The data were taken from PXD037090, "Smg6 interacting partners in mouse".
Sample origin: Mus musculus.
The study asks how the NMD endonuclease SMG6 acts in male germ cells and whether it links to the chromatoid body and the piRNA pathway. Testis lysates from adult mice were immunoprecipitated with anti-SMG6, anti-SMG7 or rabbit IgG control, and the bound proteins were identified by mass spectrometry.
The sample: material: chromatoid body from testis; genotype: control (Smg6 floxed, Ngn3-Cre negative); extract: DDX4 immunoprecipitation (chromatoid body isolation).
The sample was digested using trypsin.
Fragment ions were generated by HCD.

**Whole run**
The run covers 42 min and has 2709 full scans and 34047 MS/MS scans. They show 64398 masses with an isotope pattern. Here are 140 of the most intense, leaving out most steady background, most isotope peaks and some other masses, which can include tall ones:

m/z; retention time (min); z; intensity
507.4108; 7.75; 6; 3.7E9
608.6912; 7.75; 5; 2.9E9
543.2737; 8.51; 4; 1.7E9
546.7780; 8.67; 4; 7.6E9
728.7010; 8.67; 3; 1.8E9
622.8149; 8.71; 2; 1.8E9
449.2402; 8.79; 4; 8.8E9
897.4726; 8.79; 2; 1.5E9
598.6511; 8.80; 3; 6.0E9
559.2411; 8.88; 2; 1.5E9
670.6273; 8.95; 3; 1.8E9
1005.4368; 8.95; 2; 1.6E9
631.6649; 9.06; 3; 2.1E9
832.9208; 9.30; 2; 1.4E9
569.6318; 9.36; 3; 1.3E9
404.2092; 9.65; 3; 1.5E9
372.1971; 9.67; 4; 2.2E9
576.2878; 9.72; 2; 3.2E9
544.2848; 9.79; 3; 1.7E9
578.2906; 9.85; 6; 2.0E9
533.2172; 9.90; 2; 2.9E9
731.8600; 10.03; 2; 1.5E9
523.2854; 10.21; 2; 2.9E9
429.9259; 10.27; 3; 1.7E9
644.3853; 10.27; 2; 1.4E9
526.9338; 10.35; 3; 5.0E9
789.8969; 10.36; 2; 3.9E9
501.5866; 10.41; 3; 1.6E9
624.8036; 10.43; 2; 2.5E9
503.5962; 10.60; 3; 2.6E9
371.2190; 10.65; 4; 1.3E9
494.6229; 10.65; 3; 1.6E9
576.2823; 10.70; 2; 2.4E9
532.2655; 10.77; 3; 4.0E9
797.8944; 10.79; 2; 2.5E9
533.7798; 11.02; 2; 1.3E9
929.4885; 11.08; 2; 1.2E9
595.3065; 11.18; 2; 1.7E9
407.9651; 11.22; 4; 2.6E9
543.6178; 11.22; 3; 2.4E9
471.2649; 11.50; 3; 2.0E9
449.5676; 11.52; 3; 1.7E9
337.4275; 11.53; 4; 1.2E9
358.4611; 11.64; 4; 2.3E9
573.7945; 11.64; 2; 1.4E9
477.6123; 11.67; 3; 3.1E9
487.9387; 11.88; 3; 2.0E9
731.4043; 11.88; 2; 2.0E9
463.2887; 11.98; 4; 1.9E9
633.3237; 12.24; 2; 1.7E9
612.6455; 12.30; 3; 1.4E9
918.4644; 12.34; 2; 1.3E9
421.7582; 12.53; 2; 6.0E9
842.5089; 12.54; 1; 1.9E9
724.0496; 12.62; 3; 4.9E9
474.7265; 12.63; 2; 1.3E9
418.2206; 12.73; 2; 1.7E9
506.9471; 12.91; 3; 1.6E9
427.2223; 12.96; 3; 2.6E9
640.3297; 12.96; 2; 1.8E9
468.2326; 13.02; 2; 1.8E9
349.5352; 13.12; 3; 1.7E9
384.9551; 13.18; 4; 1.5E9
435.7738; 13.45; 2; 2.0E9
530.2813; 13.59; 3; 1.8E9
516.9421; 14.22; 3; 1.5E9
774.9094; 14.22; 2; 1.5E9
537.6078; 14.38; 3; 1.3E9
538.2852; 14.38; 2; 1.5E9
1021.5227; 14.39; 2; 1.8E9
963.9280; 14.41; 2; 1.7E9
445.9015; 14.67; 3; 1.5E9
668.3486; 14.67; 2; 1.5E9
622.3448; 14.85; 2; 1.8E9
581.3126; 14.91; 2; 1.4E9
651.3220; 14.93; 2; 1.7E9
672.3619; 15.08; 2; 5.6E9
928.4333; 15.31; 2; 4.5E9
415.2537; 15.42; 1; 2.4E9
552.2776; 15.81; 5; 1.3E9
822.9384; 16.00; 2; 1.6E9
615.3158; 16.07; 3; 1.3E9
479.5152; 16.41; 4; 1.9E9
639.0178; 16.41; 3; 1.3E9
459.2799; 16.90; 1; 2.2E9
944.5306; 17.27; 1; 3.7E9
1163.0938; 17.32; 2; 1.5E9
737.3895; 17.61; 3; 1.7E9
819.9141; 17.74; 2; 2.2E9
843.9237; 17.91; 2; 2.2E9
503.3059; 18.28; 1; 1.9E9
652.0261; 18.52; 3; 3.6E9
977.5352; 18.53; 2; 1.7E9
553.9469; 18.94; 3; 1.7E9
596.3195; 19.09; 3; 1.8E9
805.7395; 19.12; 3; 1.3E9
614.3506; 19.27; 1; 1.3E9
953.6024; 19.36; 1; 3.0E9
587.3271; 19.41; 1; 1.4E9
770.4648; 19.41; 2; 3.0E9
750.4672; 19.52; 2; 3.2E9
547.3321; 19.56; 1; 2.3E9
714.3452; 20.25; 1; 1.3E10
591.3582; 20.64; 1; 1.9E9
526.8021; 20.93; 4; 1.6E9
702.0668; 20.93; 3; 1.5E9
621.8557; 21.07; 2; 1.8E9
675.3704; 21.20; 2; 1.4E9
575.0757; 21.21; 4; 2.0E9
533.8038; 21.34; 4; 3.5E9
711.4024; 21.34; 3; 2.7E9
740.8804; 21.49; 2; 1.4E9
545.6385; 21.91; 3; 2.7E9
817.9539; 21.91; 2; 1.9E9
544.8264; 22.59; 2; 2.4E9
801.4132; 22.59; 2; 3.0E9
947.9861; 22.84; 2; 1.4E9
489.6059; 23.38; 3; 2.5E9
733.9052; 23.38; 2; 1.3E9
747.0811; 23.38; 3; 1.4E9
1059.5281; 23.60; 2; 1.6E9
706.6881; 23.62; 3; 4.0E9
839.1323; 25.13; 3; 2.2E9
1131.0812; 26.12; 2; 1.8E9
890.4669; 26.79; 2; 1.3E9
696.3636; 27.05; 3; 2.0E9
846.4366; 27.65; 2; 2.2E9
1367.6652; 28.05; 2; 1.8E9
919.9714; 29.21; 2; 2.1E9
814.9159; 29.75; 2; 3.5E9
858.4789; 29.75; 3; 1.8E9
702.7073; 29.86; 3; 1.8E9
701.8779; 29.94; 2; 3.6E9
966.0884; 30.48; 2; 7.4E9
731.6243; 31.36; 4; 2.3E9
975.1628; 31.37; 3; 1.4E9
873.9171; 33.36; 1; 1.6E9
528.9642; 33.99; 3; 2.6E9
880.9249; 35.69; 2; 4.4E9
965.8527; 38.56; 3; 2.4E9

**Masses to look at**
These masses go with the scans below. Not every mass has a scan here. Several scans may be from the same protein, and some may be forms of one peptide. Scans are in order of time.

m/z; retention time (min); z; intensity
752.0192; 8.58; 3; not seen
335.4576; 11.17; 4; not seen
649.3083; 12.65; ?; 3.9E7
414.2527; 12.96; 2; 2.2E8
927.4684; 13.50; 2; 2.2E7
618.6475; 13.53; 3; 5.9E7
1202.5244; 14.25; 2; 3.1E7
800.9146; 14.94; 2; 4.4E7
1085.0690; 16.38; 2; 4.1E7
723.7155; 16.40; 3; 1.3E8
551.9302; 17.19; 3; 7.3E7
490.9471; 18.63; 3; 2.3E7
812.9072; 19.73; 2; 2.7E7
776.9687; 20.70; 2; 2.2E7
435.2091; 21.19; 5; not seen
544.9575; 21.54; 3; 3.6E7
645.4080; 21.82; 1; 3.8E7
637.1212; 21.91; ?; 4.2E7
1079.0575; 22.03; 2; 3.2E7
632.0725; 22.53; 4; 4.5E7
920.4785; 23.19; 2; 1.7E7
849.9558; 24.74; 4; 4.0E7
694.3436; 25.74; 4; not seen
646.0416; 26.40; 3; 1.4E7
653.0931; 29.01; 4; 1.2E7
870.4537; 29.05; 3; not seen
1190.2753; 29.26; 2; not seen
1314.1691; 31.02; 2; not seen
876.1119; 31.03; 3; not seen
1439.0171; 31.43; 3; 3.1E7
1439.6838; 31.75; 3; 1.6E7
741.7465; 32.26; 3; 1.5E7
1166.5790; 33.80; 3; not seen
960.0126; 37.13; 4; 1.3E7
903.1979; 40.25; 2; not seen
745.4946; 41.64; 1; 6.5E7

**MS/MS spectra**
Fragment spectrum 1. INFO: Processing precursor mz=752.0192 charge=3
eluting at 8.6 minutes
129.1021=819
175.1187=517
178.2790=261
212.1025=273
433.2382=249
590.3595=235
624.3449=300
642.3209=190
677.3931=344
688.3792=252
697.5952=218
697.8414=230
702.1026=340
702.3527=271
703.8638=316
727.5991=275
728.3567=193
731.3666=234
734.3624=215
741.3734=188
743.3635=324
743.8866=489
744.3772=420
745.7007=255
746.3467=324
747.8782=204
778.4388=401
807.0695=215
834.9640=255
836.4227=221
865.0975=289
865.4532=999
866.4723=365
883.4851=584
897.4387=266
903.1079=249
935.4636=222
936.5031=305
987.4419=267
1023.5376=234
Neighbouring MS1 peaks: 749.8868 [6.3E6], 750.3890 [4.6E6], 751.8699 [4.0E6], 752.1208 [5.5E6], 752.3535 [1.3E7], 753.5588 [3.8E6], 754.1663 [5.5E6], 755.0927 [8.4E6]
Matches: {"KGNVAGDTEDEDSASTSSSLKR": "90%"}
Matched peaks: {"y1": 175.1187, "y7": 778.4388, "y6": 677.3931, "b8": 743.3635, "p-NH3+++": 746.3467, "y9": 936.5031, "b10": 987.4419, "y8++": 433.2382, "y5": 590.3595, "y10": 1023.5376, "b7": 642.3209}

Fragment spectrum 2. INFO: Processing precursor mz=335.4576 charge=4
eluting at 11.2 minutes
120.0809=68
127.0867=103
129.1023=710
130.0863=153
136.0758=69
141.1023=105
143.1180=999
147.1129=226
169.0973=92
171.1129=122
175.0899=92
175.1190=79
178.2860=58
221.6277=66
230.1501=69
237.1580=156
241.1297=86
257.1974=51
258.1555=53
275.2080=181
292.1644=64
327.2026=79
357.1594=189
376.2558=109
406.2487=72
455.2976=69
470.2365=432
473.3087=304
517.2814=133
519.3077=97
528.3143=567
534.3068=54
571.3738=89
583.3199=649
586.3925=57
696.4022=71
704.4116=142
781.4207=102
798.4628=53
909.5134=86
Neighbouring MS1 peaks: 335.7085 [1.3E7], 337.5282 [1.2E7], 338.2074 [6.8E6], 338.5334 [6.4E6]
Matches: {"GIITRPDLPTKK": "99%"}
Matched peaks: {"a2": 143.1180, "y1-H2O": 129.1023, "y9++": 528.3143, "int. TRPD": 470.2365, "y4": 473.3087, "y1": 147.1129, "y2": 275.2080, "y4++": 237.1580, "y1-NH3": 130.0863, "b2": 171.1129, "y3": 376.2558, "y9-H2O++": 519.3077, "int. PTK": 327.2026, "y4-H2O": 455.2976, "int. TK": 230.1501, "y5": 586.3925, "int. TR": 258.1555, "y2-H2O": 257.1974}

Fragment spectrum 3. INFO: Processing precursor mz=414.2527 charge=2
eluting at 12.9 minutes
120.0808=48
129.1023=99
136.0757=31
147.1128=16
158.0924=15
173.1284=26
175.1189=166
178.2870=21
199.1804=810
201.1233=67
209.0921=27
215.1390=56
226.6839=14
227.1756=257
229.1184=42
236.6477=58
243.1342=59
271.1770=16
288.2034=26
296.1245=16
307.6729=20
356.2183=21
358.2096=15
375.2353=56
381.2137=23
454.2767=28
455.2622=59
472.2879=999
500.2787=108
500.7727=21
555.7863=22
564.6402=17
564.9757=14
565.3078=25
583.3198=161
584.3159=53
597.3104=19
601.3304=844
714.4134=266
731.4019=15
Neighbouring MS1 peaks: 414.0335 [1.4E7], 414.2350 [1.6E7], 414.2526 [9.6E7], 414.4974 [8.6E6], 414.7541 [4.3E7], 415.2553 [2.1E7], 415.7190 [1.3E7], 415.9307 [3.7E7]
Matches: {"LLEPLSR": "80%"}
Matched peaks: {"y4": 472.2879, "y5": 601.3304, "a2": 199.1804, "y6": 714.4134, "b2": 227.1756, "y1": 175.1189, "y5-H2O": 583.3198, "int. LS": 201.1233, "int. LE": 243.1342, "y4-NH3": 455.2622, "y4++": 236.6477, "y3": 375.2353, "int. LE-CO": 215.1390, "y4-H2O": 454.2767, "int. LS-CO": 173.1284, "b3": 356.2183, "y1-NH3": 158.0924, "y3-NH3": 358.2096}

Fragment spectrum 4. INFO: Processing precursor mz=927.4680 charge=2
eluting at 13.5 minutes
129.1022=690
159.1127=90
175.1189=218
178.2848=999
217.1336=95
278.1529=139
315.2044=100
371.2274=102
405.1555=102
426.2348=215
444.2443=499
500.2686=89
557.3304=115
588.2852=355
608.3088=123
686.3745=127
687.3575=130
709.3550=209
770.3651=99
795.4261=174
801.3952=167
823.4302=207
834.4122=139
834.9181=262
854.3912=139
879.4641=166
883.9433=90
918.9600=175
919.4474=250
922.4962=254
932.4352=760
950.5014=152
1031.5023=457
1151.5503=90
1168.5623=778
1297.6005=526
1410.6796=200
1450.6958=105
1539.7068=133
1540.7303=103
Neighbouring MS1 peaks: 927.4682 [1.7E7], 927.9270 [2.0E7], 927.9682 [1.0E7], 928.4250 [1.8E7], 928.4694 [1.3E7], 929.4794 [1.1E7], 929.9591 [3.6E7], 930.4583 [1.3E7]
Matches: {"SVKEIEHVMNVGNQNR": "99%"}
Matched peaks: {"y10": 1168.5623, "y8": 932.4352, "y11": 1297.6005, "b4": 444.2443, "y9": 1031.5023, "y5": 588.2852, "y14++ 13C": 834.9181, "b8": 922.4962, "y1": 175.1189, "b4-H2O": 426.2348, "b7": 823.4302, "y12": 1410.6796, "p-NH3++": 918.9600, "y7": 801.3952, "y14++": 834.4122, "y13": 1539.7068, "y6": 687.3575, "b6": 686.3745, "b5": 557.3304, "int. KEI": 371.2274, "b3": 315.2044, "y13++": 770.3651, "y15++": 883.9433, "y10-NH3": 1151.5503, "a2": 159.1127, "int. KEIE": 500.2686}
Looks chimeric with: FPC(+57.02)NGNSQAGLTTQTMK [z=2] - y2 278.1529, b3 405.1555, y5 608.3088, y6 709.3550, y8 879.4641, y9 950.5014, y14 1450.6958

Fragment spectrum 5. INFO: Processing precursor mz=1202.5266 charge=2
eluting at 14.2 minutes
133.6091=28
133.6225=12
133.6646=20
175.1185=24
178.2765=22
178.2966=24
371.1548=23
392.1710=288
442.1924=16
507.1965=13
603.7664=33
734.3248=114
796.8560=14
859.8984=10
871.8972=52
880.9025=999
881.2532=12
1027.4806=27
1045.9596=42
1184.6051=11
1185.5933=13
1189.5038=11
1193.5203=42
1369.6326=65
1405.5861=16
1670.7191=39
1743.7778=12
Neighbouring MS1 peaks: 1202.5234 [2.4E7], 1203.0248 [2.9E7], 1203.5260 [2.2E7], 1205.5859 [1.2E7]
Matches: {"(+42.01)-AAEGASDPAGLSEGSGRDGAVDGC(+57.02)R": "90%"}
Matched peaks: {"y18++": 880.9025, "y3": 392.1710, "y7": 734.3248, "y18-H2O++": 871.8972, "p-H2O++": 1193.5203, "y22++": 1045.9596, "b18": 1670.7191, "y12++": 603.7664, "y1": 175.1185, "b4": 371.1548, "b5": 442.1924, "y16++": 796.8560, "y4": 507.1965, "y18-NH3": 1743.7778, "y12-NH3": 1189.5038}

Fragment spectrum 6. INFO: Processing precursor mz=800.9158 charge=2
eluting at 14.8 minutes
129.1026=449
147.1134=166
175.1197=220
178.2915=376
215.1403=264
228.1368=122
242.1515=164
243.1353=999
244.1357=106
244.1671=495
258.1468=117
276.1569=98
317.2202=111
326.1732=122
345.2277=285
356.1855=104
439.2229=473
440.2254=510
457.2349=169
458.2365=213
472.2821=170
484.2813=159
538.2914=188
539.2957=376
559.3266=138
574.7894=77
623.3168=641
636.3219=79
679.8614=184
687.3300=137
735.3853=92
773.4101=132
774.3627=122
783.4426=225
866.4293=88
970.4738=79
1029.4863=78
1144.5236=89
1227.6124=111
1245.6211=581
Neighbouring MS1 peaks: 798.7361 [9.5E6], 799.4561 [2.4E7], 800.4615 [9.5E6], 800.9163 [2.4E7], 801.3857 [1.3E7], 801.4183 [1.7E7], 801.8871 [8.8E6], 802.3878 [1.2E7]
Matches: {"IEIPSC(+57.02)KDVSPVEK": "99%"}
Matched peaks: {"b2": 243.1353, "y11++": 623.3168, "y11": 1245.6211, "y1-H2O": 129.1026, "a2": 215.1403, "y12++": 679.8614, "y4": 472.2821, "y1": 147.1134, "y7": 773.4101, "int. PVE": 326.1732, "y2-H2O": 258.1468, "y11-H2O": 1227.6124, "y2": 276.1569, "y13-H2O++": 735.3853, "y10++": 574.7894}

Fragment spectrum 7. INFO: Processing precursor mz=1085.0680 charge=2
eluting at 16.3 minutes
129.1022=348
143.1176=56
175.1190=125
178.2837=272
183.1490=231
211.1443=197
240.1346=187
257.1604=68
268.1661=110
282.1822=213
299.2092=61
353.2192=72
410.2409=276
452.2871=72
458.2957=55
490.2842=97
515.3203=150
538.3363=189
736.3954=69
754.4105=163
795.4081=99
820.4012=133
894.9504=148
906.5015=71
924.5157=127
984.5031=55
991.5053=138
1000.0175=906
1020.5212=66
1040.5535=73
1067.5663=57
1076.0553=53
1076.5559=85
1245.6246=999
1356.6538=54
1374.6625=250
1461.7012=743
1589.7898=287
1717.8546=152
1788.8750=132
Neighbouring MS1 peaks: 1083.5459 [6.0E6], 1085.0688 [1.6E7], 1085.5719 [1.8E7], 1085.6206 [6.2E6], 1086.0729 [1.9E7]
Matches: {"AVPIAQKSEPQSLSNEALMR": "99%"}
Matched peaks: {"y11": 1245.6246, "y18++": 1000.0175, "y13": 1461.7012, "y14": 1589.7898, "int. PIAQ": 410.2409, "y12": 1374.6625, "int. PI-CO": 183.1490, "int. PIA": 282.1822, "int. PI": 211.1443, "int. PIAQK": 538.3363, "y15": 1717.8546, "y16++": 894.9504, "y18-NH3++": 991.5053, "y7": 820.4012, "b9": 924.5157, "y1": 175.1190, "b3": 268.1661, "y14++": 795.4081, "y4": 490.2842, "p-NH3++": 1076.5559, "y19-H2O++": 1040.5535, "b5": 452.2871, "b9-H2O": 906.5015, "int. QK": 257.1604, "y9": 1020.5212, "a2": 143.1176, "y12-H2O": 1356.6538, "p-H2O++": 1076.0553}

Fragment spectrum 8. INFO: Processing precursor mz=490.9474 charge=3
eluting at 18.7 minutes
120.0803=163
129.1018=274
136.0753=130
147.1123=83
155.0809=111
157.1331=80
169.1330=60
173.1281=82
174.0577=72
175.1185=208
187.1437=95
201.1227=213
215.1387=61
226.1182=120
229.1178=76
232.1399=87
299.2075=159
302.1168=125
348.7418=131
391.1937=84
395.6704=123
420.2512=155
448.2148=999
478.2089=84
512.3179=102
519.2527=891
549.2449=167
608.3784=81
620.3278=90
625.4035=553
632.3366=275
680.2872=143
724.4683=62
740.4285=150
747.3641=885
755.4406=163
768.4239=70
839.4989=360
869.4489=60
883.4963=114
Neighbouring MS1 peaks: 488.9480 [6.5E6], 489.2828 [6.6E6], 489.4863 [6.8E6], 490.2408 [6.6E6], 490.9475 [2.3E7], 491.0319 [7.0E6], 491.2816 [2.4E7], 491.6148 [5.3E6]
Matches: {"VGKLNLVDLAGSER": "99%"}
Matched peaks: {"y4": 448.2148, "y5": 519.2527, "y7": 747.3641, "b6": 625.4035, "b8": 839.4989, "y6": 632.3366, "a2": 129.1018, "int. DL-CO": 201.1227, "y1": 175.1185, "int. GKL": 299.2075, "b8++": 420.2512, "b5": 512.3179, "y3": 391.1937, "b6-NH3": 608.3784, "int. DL": 229.1178, "b7": 724.4683}

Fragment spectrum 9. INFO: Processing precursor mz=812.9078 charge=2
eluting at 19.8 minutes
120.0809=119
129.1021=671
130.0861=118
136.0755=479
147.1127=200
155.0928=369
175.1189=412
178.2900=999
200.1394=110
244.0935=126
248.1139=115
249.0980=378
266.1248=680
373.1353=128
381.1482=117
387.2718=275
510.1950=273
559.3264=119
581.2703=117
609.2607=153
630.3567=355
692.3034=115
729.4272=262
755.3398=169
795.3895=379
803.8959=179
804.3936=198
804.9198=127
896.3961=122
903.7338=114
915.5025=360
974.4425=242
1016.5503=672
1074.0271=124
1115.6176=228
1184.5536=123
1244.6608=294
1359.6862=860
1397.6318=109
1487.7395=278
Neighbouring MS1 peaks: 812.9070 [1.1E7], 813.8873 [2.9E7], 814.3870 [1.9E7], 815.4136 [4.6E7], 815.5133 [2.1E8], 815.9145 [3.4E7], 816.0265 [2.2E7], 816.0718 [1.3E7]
Matches: {"HQDEVTWVAGDVIR": "99%"}
Matched peaks: {"y12": 1359.6862, "b2": 266.1248, "y9": 1016.5503, "y1": 175.1189, "b2-NH3": 249.0980, "y8": 915.5025, "y6": 630.3567, "y11": 1244.6608, "y13": 1487.7395, "y3": 387.2718, "b4": 510.1950, "y7": 729.4272, "y10": 1115.6176, "p-NH3++": 804.3936, "p-H2O++": 803.8959, "b5": 609.2607, "int. QDE": 373.1353, "int. QD": 244.0935, "b7": 896.3961, "y5": 559.3264, "b3": 381.1482, "a5": 581.2703, "b2-H2O": 248.1139, "b6-H2O": 692.3034}

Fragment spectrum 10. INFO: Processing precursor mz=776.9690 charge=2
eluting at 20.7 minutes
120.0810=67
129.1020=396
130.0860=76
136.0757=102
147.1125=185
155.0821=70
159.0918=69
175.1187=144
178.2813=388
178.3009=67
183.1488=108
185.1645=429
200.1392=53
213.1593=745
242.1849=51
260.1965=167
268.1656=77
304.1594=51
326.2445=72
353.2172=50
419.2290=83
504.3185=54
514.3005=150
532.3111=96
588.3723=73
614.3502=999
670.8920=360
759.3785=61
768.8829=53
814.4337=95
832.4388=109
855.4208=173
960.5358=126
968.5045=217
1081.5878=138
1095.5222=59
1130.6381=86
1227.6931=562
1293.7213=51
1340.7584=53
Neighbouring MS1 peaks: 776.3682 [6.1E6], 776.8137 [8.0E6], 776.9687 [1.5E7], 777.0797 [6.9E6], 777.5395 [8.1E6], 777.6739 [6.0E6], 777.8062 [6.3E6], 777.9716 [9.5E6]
Matches: {"VILPGLKEDSQILK": "99%"}
Matched peaks: {"y11++": 614.3502, "b2": 213.1593, "y11": 1227.6931, "a2": 185.1645, "y1-H2O": 129.1020, "y12++": 670.8920, "y1": 147.1125, "y2": 260.1965, "y8": 960.5358, "y7": 832.4388, "y7-H2O": 814.4337, "y10": 1130.6381, "int. LPG": 268.1656, "y1-NH3": 130.0860, "y5": 588.3723, "b3": 326.2445, "int. PG": 155.0821, "y2-H2O": 242.1849}

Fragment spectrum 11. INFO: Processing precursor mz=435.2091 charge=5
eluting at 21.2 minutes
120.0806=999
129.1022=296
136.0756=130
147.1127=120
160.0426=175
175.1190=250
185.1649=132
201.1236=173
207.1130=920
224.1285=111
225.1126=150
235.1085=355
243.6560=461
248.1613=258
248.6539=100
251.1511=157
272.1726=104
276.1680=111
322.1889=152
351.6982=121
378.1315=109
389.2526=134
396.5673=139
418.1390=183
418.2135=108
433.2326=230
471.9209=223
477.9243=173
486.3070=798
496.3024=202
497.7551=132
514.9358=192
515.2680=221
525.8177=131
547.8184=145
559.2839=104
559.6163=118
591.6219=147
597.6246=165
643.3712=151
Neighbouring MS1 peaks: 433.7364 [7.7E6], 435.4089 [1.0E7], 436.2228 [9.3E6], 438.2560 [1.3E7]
Matches: {"SFFDDEEDHWKLHPITR": "99%"}
Matched peaks: {"F immonium": 120.0806, "a2": 207.1130, "y4": 486.3070, "y4++": 243.6560, "b2": 235.1085, "y1": 175.1190, "y11+++": 477.9243, "y14+++": 597.6246, "int. LH": 251.1511, "y9+++": 396.5673, "y3": 389.2526, "y8++": 525.8177, "y13+++ 13C": 559.6163, "y2": 276.1680, "int. FDD": 378.1315, "y13+++": 559.2839}

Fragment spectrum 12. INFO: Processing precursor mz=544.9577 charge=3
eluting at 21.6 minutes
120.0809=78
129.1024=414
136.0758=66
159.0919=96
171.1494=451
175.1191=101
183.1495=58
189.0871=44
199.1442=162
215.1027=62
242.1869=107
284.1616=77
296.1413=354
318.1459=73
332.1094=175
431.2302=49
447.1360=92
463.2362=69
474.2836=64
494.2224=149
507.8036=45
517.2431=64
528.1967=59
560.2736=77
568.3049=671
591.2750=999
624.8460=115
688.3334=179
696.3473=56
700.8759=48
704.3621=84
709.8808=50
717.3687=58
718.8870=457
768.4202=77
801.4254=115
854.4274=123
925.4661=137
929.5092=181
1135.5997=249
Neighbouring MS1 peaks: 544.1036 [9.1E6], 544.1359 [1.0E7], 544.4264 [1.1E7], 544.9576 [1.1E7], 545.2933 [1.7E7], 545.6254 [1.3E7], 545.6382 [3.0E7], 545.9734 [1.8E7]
Matches: {"LKPGYLEQLPGMMR": "90%"}
Matched peaks: {"y5": 591.2750, "y5++": 296.1413, "b8": 929.5092, "int. PGYLEQ": 688.3334, "y4": 494.2224, "b2": 242.1869, "y1": 175.1191, "y6": 704.3621, "int. PGYLE": 560.2736, "int. PGY": 318.1459, "Y immonium": 136.0758, "y12++": 696.3473, "int. PGYL": 431.2302}

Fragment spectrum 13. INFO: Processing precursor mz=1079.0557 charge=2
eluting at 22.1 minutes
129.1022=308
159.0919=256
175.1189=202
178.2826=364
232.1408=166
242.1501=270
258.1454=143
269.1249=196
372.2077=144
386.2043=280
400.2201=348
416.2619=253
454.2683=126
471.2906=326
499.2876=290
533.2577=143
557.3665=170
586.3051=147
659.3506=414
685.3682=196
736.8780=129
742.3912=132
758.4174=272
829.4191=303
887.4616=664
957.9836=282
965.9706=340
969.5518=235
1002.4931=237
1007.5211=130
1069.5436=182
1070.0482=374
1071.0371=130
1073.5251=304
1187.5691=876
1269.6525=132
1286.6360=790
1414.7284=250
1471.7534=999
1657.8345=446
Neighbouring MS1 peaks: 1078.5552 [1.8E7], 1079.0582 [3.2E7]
Matches: {"LLPSSHAAC(+57.02)LQIFSVEEQK": "60%"}
Matched peaks: {"p-H2O++": 1070.0482, "y17++": 965.9706, "y1-H2O": 129.1022, "y3-H2O": 386.2043, "y2-NH3": 258.1454, "y4": 533.2577}

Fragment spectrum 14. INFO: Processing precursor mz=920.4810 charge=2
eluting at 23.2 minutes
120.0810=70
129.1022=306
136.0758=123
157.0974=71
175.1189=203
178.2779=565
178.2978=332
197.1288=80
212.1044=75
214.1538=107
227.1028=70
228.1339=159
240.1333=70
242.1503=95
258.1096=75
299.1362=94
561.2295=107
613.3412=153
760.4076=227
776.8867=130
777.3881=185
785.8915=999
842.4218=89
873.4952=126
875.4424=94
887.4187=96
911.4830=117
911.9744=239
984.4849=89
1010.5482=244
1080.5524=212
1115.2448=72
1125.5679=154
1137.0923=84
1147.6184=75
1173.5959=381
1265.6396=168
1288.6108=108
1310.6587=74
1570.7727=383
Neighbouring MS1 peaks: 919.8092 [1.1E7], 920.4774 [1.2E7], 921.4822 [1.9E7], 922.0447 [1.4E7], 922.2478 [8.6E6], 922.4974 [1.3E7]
Matches: {"GVIPNSFDHIFTHISR": "99%"}
Matched peaks: {"y13++": 785.8915, "y13": 1570.7727, "a2": 129.1022, "y8": 1010.5482, "p-NH3++": 911.9744, "y6": 760.4076, "b10": 1080.5524, "y1": 175.1189, "y13-NH3++": 777.3881, "y9": 1125.5679, "y5": 613.3412, "y13-H2O++": 776.8867, "y7": 873.4952, "p-H2O++": 911.4830, "int. PNSFD": 561.2295, "int. PNS": 299.1362, "y14++": 842.4218, "int. PN": 212.1044, "b12-H2O": 1310.6587, "b2": 157.0974, "F immonium": 120.0810}

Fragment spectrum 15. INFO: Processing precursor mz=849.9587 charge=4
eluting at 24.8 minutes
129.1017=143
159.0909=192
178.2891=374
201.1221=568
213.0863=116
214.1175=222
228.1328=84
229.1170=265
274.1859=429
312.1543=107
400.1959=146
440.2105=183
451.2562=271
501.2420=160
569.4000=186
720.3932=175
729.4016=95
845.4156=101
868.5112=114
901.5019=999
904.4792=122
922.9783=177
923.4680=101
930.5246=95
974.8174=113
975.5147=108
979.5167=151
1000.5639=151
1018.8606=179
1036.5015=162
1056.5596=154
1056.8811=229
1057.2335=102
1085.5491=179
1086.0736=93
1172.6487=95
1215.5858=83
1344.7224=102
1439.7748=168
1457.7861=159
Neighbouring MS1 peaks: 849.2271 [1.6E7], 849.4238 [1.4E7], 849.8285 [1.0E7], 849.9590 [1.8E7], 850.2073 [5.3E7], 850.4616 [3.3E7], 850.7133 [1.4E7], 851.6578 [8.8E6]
Matches: {"VNWTPEVNKEHLVQGLLPDVQVPTSVKDVR": "90%"}
Matched peaks: {"y8": 901.5019, "int. EV-CO": 201.1221, "y2": 274.1859, "y8++": 451.2562, "int. EV": 229.1170, "b2": 214.1175, "W immonium": 159.0909, "int. PEVN": 440.2105, "b19++": 1085.5491, "b16++": 922.9783, "y13++": 720.3932, "y13": 1439.7748, "b4": 501.2420, "b17++": 979.5167, "y9": 1000.5639, "b3": 400.1959, "int. PD": 213.0863, "int. PDV": 312.1543, "int. VQ": 228.1328}

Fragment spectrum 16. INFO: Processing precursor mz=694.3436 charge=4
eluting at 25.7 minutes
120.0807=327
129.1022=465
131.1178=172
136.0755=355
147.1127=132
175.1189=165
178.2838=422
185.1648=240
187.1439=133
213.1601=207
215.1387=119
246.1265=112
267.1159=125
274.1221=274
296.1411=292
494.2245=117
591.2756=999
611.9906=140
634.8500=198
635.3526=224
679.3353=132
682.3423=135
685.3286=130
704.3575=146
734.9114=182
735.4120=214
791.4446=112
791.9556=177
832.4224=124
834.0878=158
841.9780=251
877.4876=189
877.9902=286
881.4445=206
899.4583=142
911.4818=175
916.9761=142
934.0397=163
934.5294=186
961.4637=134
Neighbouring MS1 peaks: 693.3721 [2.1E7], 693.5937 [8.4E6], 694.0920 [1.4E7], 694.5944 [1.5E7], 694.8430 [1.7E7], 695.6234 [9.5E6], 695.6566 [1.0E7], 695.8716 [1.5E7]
Matches: {"LC(+57.02)YNADFEKLKPGYLEQLPGMMR selected as M+1": "85%"}
Matched peaks: {"y5": 591.2756, "Y immonium": 136.0755, "F immonium": 120.0807, "y5++": 296.1411, "b2": 274.1221, "y1": 175.1189, "y21+++": 834.0878, "y6": 704.3575, "y8": 961.4637, "y7": 832.4224, "y4": 494.2245, "a2": 246.1265}

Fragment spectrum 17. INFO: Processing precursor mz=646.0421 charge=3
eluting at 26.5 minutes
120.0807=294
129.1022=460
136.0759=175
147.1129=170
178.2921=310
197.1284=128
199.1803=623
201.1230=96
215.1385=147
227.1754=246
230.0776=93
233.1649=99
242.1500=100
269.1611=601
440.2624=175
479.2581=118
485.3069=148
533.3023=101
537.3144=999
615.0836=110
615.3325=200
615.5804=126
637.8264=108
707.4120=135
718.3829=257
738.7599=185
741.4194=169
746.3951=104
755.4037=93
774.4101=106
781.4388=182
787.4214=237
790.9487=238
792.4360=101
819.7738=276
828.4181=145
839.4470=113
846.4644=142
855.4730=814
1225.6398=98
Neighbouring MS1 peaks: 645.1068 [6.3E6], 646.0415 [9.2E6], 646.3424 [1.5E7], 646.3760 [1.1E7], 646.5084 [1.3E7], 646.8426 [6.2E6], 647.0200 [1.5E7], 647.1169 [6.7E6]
Matches: {"LIEVQDELIRLEPQLK": "90%"}
Matched peaks: {"y14++": 855.4730, "a2": 199.1803, "y1-H2O": 129.1022, "b2": 227.1754, "y13++": 790.9487, "y1": 147.1129, "y12++": 741.4194, "y4": 485.3069, "y14-H2O++": 846.4644}

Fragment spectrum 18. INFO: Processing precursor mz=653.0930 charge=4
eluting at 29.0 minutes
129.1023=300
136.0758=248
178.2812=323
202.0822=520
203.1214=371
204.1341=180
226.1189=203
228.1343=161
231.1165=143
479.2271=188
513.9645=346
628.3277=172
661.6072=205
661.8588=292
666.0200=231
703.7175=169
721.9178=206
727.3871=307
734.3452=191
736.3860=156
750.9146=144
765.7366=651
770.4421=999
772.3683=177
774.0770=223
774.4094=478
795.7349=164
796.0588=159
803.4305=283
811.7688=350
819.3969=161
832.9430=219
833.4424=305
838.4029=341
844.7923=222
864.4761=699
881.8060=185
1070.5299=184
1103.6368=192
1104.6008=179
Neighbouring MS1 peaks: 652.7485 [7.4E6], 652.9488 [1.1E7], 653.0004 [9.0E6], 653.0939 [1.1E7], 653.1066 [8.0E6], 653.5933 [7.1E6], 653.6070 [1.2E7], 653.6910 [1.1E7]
Matches: {"SNIDALLGRLEQIAEEQKANPDGK": "90%"}
Matched peaks: {"y21+++": 765.7366, "b2": 202.0822, "y1-H2O": 129.1023, "y22+++": 803.4305, "y18+++": 666.0200, "y2": 204.1341, "y17+++": 628.3277, "y19+++": 703.7175}

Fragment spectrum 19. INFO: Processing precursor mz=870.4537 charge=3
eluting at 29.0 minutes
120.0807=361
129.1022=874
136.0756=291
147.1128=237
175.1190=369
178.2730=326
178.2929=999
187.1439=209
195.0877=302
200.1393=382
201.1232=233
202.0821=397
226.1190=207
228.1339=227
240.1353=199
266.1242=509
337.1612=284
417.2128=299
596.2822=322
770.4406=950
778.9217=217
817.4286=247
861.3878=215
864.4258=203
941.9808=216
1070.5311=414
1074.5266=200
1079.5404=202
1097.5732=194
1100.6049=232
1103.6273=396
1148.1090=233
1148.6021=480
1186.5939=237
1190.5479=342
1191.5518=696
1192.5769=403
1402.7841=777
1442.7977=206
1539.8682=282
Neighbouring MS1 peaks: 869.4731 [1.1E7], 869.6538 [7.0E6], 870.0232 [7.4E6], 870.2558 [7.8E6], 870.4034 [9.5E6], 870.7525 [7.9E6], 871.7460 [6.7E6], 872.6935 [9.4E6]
Matches: {"SNIDALLGRLEQIAEEQKANPDGK": "60%"}
Matched peaks: {"y1-H2O": 129.1022, "y21++ 13C": 1148.6021, "b2": 202.0821, "y1": 147.1128, "y21++": 1148.1090, "y17++": 941.9808, "b20++": 1097.5732}

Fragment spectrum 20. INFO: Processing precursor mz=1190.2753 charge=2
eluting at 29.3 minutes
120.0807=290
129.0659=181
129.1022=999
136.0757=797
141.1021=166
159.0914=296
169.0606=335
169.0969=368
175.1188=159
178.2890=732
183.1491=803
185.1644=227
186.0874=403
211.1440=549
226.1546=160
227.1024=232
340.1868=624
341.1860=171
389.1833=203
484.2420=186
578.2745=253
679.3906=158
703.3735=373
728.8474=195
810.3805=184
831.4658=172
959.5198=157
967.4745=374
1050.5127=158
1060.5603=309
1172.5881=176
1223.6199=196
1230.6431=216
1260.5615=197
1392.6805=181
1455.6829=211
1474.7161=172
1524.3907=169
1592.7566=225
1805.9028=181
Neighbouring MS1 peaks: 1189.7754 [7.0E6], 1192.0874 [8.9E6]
Matches: no peptide assigned

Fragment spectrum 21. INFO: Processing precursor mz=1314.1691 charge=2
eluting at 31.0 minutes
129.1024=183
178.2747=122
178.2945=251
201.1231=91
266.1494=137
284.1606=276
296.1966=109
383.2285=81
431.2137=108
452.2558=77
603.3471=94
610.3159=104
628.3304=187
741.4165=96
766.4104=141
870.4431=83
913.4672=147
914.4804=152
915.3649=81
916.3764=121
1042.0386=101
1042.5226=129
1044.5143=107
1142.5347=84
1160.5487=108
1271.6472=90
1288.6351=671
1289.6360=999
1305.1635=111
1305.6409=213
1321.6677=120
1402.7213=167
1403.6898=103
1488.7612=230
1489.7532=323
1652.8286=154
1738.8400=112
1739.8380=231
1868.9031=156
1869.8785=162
Matches: {"LSTVSGTLESYSLPFMFYNDVKK selected as M+1": "90%"}
Matched peaks: {"y10 13C": 1289.6360, "y10": 1288.6351, "y12 13C": 1489.7532, "b3-H2O": 284.1606, "y14 13C": 1739.8380, "y12": 1488.7612, "b7-H2O": 628.3304, "y1-H2O": 129.1024, "y7": 913.4672, "y6": 766.4104, "y14": 1738.8400, "p-NH3++": 1305.1635, "int. TLES": 431.2137, "y8": 1044.5143, "b8-H2O": 741.4165, "y5": 603.3471, "b2": 201.1231, "b9-H2O": 870.4431, "b4-H2O": 383.2285}

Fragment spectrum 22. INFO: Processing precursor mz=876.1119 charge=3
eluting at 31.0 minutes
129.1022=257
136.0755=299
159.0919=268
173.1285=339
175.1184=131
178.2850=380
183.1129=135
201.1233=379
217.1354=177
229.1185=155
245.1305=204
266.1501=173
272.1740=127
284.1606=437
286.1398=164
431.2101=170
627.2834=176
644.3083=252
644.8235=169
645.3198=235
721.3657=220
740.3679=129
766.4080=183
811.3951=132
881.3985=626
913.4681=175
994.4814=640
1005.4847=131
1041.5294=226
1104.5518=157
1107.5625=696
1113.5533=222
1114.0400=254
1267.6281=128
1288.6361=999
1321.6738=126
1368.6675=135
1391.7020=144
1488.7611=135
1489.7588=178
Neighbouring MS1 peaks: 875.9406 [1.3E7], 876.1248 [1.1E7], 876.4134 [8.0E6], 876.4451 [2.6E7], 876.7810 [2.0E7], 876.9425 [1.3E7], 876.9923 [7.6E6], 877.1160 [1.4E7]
Matches: {"LSTVSGTLESYSLPFMFYNDVKK": "90%"}
Matched peaks: {"y10": 1288.6361, "b3-H2O": 284.1606, "b2": 201.1233, "a2": 173.1285, "Y immonium": 136.0755, "y1-H2O": 129.1022, "y10++ 13C": 645.3198, "y17++": 1041.5294, "y19++": 1113.5533, "y6": 766.4080, "y12 13C": 1489.7588, "y7": 913.4681, "int. TLES": 431.2101, "y10++": 644.8235, "y19-H2O++": 1104.5518, "b2-H2O": 183.1129, "y12": 1488.7611}
Looks chimeric with: DLMGNILLC(+57.02)GGSTMLR [z=2] - y1 175.1184, b2 229.1185, b6 644.3083, y7 721.3657, y8 881.3985, y9 994.4814, y10 1107.5625

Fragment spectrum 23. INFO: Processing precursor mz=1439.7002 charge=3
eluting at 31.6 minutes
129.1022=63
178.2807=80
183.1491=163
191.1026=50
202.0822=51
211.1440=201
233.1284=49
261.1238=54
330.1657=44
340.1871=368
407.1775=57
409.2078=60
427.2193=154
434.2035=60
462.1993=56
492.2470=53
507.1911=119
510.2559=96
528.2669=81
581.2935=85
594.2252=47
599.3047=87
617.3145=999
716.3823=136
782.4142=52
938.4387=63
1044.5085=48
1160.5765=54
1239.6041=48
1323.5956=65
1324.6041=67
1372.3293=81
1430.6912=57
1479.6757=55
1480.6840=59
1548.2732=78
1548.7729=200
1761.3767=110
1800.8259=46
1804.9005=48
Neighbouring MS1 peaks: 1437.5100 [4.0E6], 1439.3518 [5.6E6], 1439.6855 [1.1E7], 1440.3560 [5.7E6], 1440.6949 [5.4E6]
Matches: {"SNPYMDSPQSIGFQATISAPHMHAYALELLFDQLHEGAK selected as M+2": "25%", "SNPYMDSPQSIGFQ(+0.98)ATISAPHMHAYALELLFDQLHEGAK selected as M+1": "20%", "SNPYMDSPQ(+0.98)SIGFQATISAPHMHAYALELLFDQLHEGAK selected as M+1": "15%"}
Either deamidation, or the instrument picked a heavier isotope.
Matched peaks (first sequence): {"y28++ 13C": 1548.7729, "y28++": 1548.2732, "y1-H2O": 129.1022, "a4": 434.2035, "b4": 462.1993, "y20++": 1160.5765, "y7": 782.4142, "b2": 202.0822, "y22++": 1239.6041, "y9": 1044.5085}

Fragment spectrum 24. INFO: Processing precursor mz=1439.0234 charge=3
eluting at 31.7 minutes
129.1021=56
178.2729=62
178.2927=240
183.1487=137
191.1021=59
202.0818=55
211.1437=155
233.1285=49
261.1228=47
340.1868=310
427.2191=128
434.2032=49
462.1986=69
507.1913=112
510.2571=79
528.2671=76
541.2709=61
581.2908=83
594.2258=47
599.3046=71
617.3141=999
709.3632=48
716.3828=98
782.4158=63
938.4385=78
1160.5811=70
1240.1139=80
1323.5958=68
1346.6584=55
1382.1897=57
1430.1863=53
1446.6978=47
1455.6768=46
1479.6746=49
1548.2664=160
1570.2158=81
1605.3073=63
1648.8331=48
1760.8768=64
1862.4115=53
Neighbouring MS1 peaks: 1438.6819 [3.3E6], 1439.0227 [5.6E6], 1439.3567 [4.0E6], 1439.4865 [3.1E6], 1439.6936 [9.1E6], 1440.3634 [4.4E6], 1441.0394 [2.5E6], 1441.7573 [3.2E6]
Matches: {"SNPYMDSPQSIGFQATISAPHMHAYALELLFDQLHEGAK": "60%"}
Matched peaks: {"y28++": 1548.2664, "y20++": 1160.5811, "b4": 462.1986, "y32++": 1760.8768, "y7": 782.4158, "y5": 541.2709, "y25++": 1382.1897, "y1-H2O": 129.1021, "y24++": 1346.6584, "b2": 202.0818, "a4": 434.2032}

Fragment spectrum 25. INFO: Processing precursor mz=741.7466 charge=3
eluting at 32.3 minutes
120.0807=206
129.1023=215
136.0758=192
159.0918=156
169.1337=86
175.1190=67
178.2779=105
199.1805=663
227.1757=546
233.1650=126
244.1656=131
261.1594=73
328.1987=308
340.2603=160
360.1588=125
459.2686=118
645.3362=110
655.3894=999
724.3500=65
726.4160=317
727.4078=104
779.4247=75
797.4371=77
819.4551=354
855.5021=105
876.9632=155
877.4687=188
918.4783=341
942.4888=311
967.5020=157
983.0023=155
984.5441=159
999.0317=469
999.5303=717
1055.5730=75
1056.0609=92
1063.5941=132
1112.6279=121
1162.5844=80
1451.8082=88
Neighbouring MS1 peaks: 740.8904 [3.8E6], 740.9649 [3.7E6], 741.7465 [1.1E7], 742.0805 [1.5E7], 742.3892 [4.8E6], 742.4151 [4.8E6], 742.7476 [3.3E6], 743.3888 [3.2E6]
Matches: {"LLLMDWPELKESIPVINGR": "99%"}
Matched peaks: {"y6": 655.3894, "y17++ 13C": 999.5303, "a2": 199.1805, "b2": 227.1757, "y17++": 999.0317, "y14++": 819.4551, "y13++": 726.4160, "y16++": 942.4888, "y6++": 328.1987, "y15++ 13C": 877.4687, "b3": 340.2603, "y9": 984.5441, "W immonium": 159.0918, "y15++": 876.9632, "int. LMD": 360.1588, "y4": 459.2686, "y8": 855.5021, "y18++": 1055.5730, "y1": 175.1190}

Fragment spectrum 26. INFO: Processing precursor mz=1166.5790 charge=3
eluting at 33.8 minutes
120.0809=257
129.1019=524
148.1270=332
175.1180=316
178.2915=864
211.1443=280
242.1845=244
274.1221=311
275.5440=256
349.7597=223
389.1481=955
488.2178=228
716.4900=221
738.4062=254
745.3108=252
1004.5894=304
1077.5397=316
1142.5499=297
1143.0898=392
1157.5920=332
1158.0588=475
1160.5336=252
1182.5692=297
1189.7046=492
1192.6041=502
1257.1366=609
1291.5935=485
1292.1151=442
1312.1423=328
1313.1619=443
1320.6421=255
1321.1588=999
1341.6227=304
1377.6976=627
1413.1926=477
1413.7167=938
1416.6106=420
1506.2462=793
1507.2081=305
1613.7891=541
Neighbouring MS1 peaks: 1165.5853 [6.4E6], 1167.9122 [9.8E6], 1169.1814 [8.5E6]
Matches: not identified

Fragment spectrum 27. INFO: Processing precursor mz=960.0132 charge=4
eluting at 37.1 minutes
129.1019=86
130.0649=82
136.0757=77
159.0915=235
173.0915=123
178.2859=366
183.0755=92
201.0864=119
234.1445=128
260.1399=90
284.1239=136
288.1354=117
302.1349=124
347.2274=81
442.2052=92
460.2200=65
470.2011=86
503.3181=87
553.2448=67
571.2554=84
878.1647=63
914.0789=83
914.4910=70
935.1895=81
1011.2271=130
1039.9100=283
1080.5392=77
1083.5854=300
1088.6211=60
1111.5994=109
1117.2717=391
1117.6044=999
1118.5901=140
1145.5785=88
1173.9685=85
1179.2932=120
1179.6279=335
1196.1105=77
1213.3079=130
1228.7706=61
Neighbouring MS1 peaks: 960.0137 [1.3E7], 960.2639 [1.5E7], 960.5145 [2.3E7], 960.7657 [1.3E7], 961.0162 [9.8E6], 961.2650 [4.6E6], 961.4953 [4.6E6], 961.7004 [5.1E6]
Matches: {"EATWTMSNITAGRQDQIQQVVNHGLVPFLVGVLSK": "90%"}
Matched peaks: {"y31+++ 13C": 1117.6044, "y31+++": 1117.2717, "y32+++ 13C": 1179.6279, "y30+++": 1083.5854, "y29+++": 1039.9100, "W immonium": 159.0915, "b3-H2O": 284.1239, "y2": 234.1445, "b3": 302.1349, "a2": 173.0915, "y32+++": 1179.2932, "b2": 201.0864, "int. TW": 288.1354, "b2-H2O": 183.0755, "int. TW-CO": 260.1399, "y5": 503.3181, "b4-H2O": 470.2011, "y1-H2O": 129.1019, "b5-H2O": 571.2554, "y26+++": 935.1895, "y3": 347.2274, "int. ATWT": 460.2200, "y12": 1228.7706}

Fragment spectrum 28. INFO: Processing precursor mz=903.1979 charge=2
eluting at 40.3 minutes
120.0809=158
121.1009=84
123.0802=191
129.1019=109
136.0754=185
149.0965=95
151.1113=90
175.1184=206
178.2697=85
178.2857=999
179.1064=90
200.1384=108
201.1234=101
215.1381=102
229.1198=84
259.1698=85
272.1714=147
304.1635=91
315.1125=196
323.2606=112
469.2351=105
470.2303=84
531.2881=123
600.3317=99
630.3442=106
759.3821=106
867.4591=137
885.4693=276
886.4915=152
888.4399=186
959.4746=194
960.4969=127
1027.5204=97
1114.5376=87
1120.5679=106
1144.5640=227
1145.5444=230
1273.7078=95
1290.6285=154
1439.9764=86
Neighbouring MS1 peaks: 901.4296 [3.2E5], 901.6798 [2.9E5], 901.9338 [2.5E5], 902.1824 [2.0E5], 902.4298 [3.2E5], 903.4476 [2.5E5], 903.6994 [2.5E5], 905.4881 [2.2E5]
Matches: none found
Some peaks fit a peptide that may have been co-isolated: ASGASILSTLANLEGEETFEVTMLGQAEEVVQER [z=4] - y1 175.1184, y2 304.1635, y4 531.2881, b7 600.3317, y7 888.4399, y8 959.4746, y10 1144.5640

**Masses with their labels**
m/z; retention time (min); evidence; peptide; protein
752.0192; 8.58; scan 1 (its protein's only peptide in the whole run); KGNVAGDTEDEDSASTSSSLKR; Baz2b (rests on one peptide)
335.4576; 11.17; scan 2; GIITRPDLPTKK; Smchd1
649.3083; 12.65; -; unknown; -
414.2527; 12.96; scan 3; LLEPLSR (uncertain); -
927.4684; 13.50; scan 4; SVKEIEHVMNVGNQNR; Kif3b
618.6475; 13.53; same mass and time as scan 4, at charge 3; SVKEIEHVMNVGNQNR; Kif3b
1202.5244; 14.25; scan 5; (+42.01)-AAEGASDPAGLSEGSGRDGAVDGC(+57.02)R; Smchd1
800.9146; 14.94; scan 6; IEIPSC(+57.02)KDVSPVEK; Smchd1
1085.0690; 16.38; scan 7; AVPIAQKSEPQSLSNEALMR; Diablo
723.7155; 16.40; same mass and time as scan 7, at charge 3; AVPIAQKSEPQSLSNEALMR; Diablo
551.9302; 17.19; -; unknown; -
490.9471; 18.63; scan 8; VGKLNLVDLAGSER; Kif3b (or a close relative)
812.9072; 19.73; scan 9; HQDEVTWVAGDVIR; Smchd1
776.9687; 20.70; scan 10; VILPGLKEDSQILK; Smchd1
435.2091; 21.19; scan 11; SFFDDEEDHWKLHPITR; Kif3b
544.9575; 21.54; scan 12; LKPGYLEQLPGMMR; Gstm7
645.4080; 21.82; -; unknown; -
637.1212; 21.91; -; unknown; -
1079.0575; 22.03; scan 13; LLPSSHAAC(+57.02)LQIFSVEEQK (uncertain); Smchd1, if the peptide is right
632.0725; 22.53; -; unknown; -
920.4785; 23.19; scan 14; GVIPNSFDHIFTHISR; Kif3b
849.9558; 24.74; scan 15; VNWTPEVNKEHLVQGLLPDVQVPTSVKDVR; Smchd1
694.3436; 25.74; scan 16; LC(+57.02)YNADFEKLKPGYLEQLPGMMR selected as M+1; Gstm7
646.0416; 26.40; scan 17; LIEVQDELIRLEPQLK; Cenpu
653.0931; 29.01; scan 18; SNIDALLGRLEQIAEEQKANPDGK; Raly
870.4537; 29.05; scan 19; SNIDALLGRLEQIAEEQKANPDGK (uncertain); Raly, if the peptide is right
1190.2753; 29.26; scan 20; unknown; -
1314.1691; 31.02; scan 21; LSTVSGTLESYSLPFMFYNDVKK selected as M+1; Smchd1
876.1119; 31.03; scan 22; LSTVSGTLESYSLPFMFYNDVKK; Smchd1
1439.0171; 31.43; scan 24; SNPYMDSPQSIGFQATISAPHMHAYALELLFDQLHEGAK (uncertain); Pcmt1, if the peptide is right
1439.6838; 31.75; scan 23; SNPYMDSPQSIGFQATISAPHMHAYALELLFDQLHEGAK selected as M+2 (only a guess); Pcmt1, if the peptide is right
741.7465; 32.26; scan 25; LLLMDWPELKESIPVINGR; Smchd1
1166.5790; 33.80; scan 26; unknown; -
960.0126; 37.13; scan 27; EATWTMSNITAGRQDQIQQVVNHGLVPFLVGVLSK; Kpna2
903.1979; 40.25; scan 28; unknown; -
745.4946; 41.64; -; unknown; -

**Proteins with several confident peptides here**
- Scans 2, 5, 6, 9, 10, 15, 21, 22 and 25: 8 peptides of Structural maintenance of chromosomes flexible hinge domain-containing protein 1 (Smchd1, Q6P5D8). These scans cover residues 2-26, 581-592, 906-919, 1014-1027, 1055-1068, 1094-1123, 1258-1276 and 1598-1620 of its 2007 residues. Scan 13 may belong here too.
- Scans 4, 8, 11 and 14: 4 peptides of Kinesin-like protein KIF3B (Kif3b, Q61771). These scans cover residues 117-132, 186-201, 238-251 and 603-619 of its 747 residues. 1 of the peptides could also come from a close relative.
- Scans 12 and 16: 2 peptides of Glutathione S-transferase Mu 7 (Gstm7, Q80W21). These scans cover residues 114-136 of its 218 residues.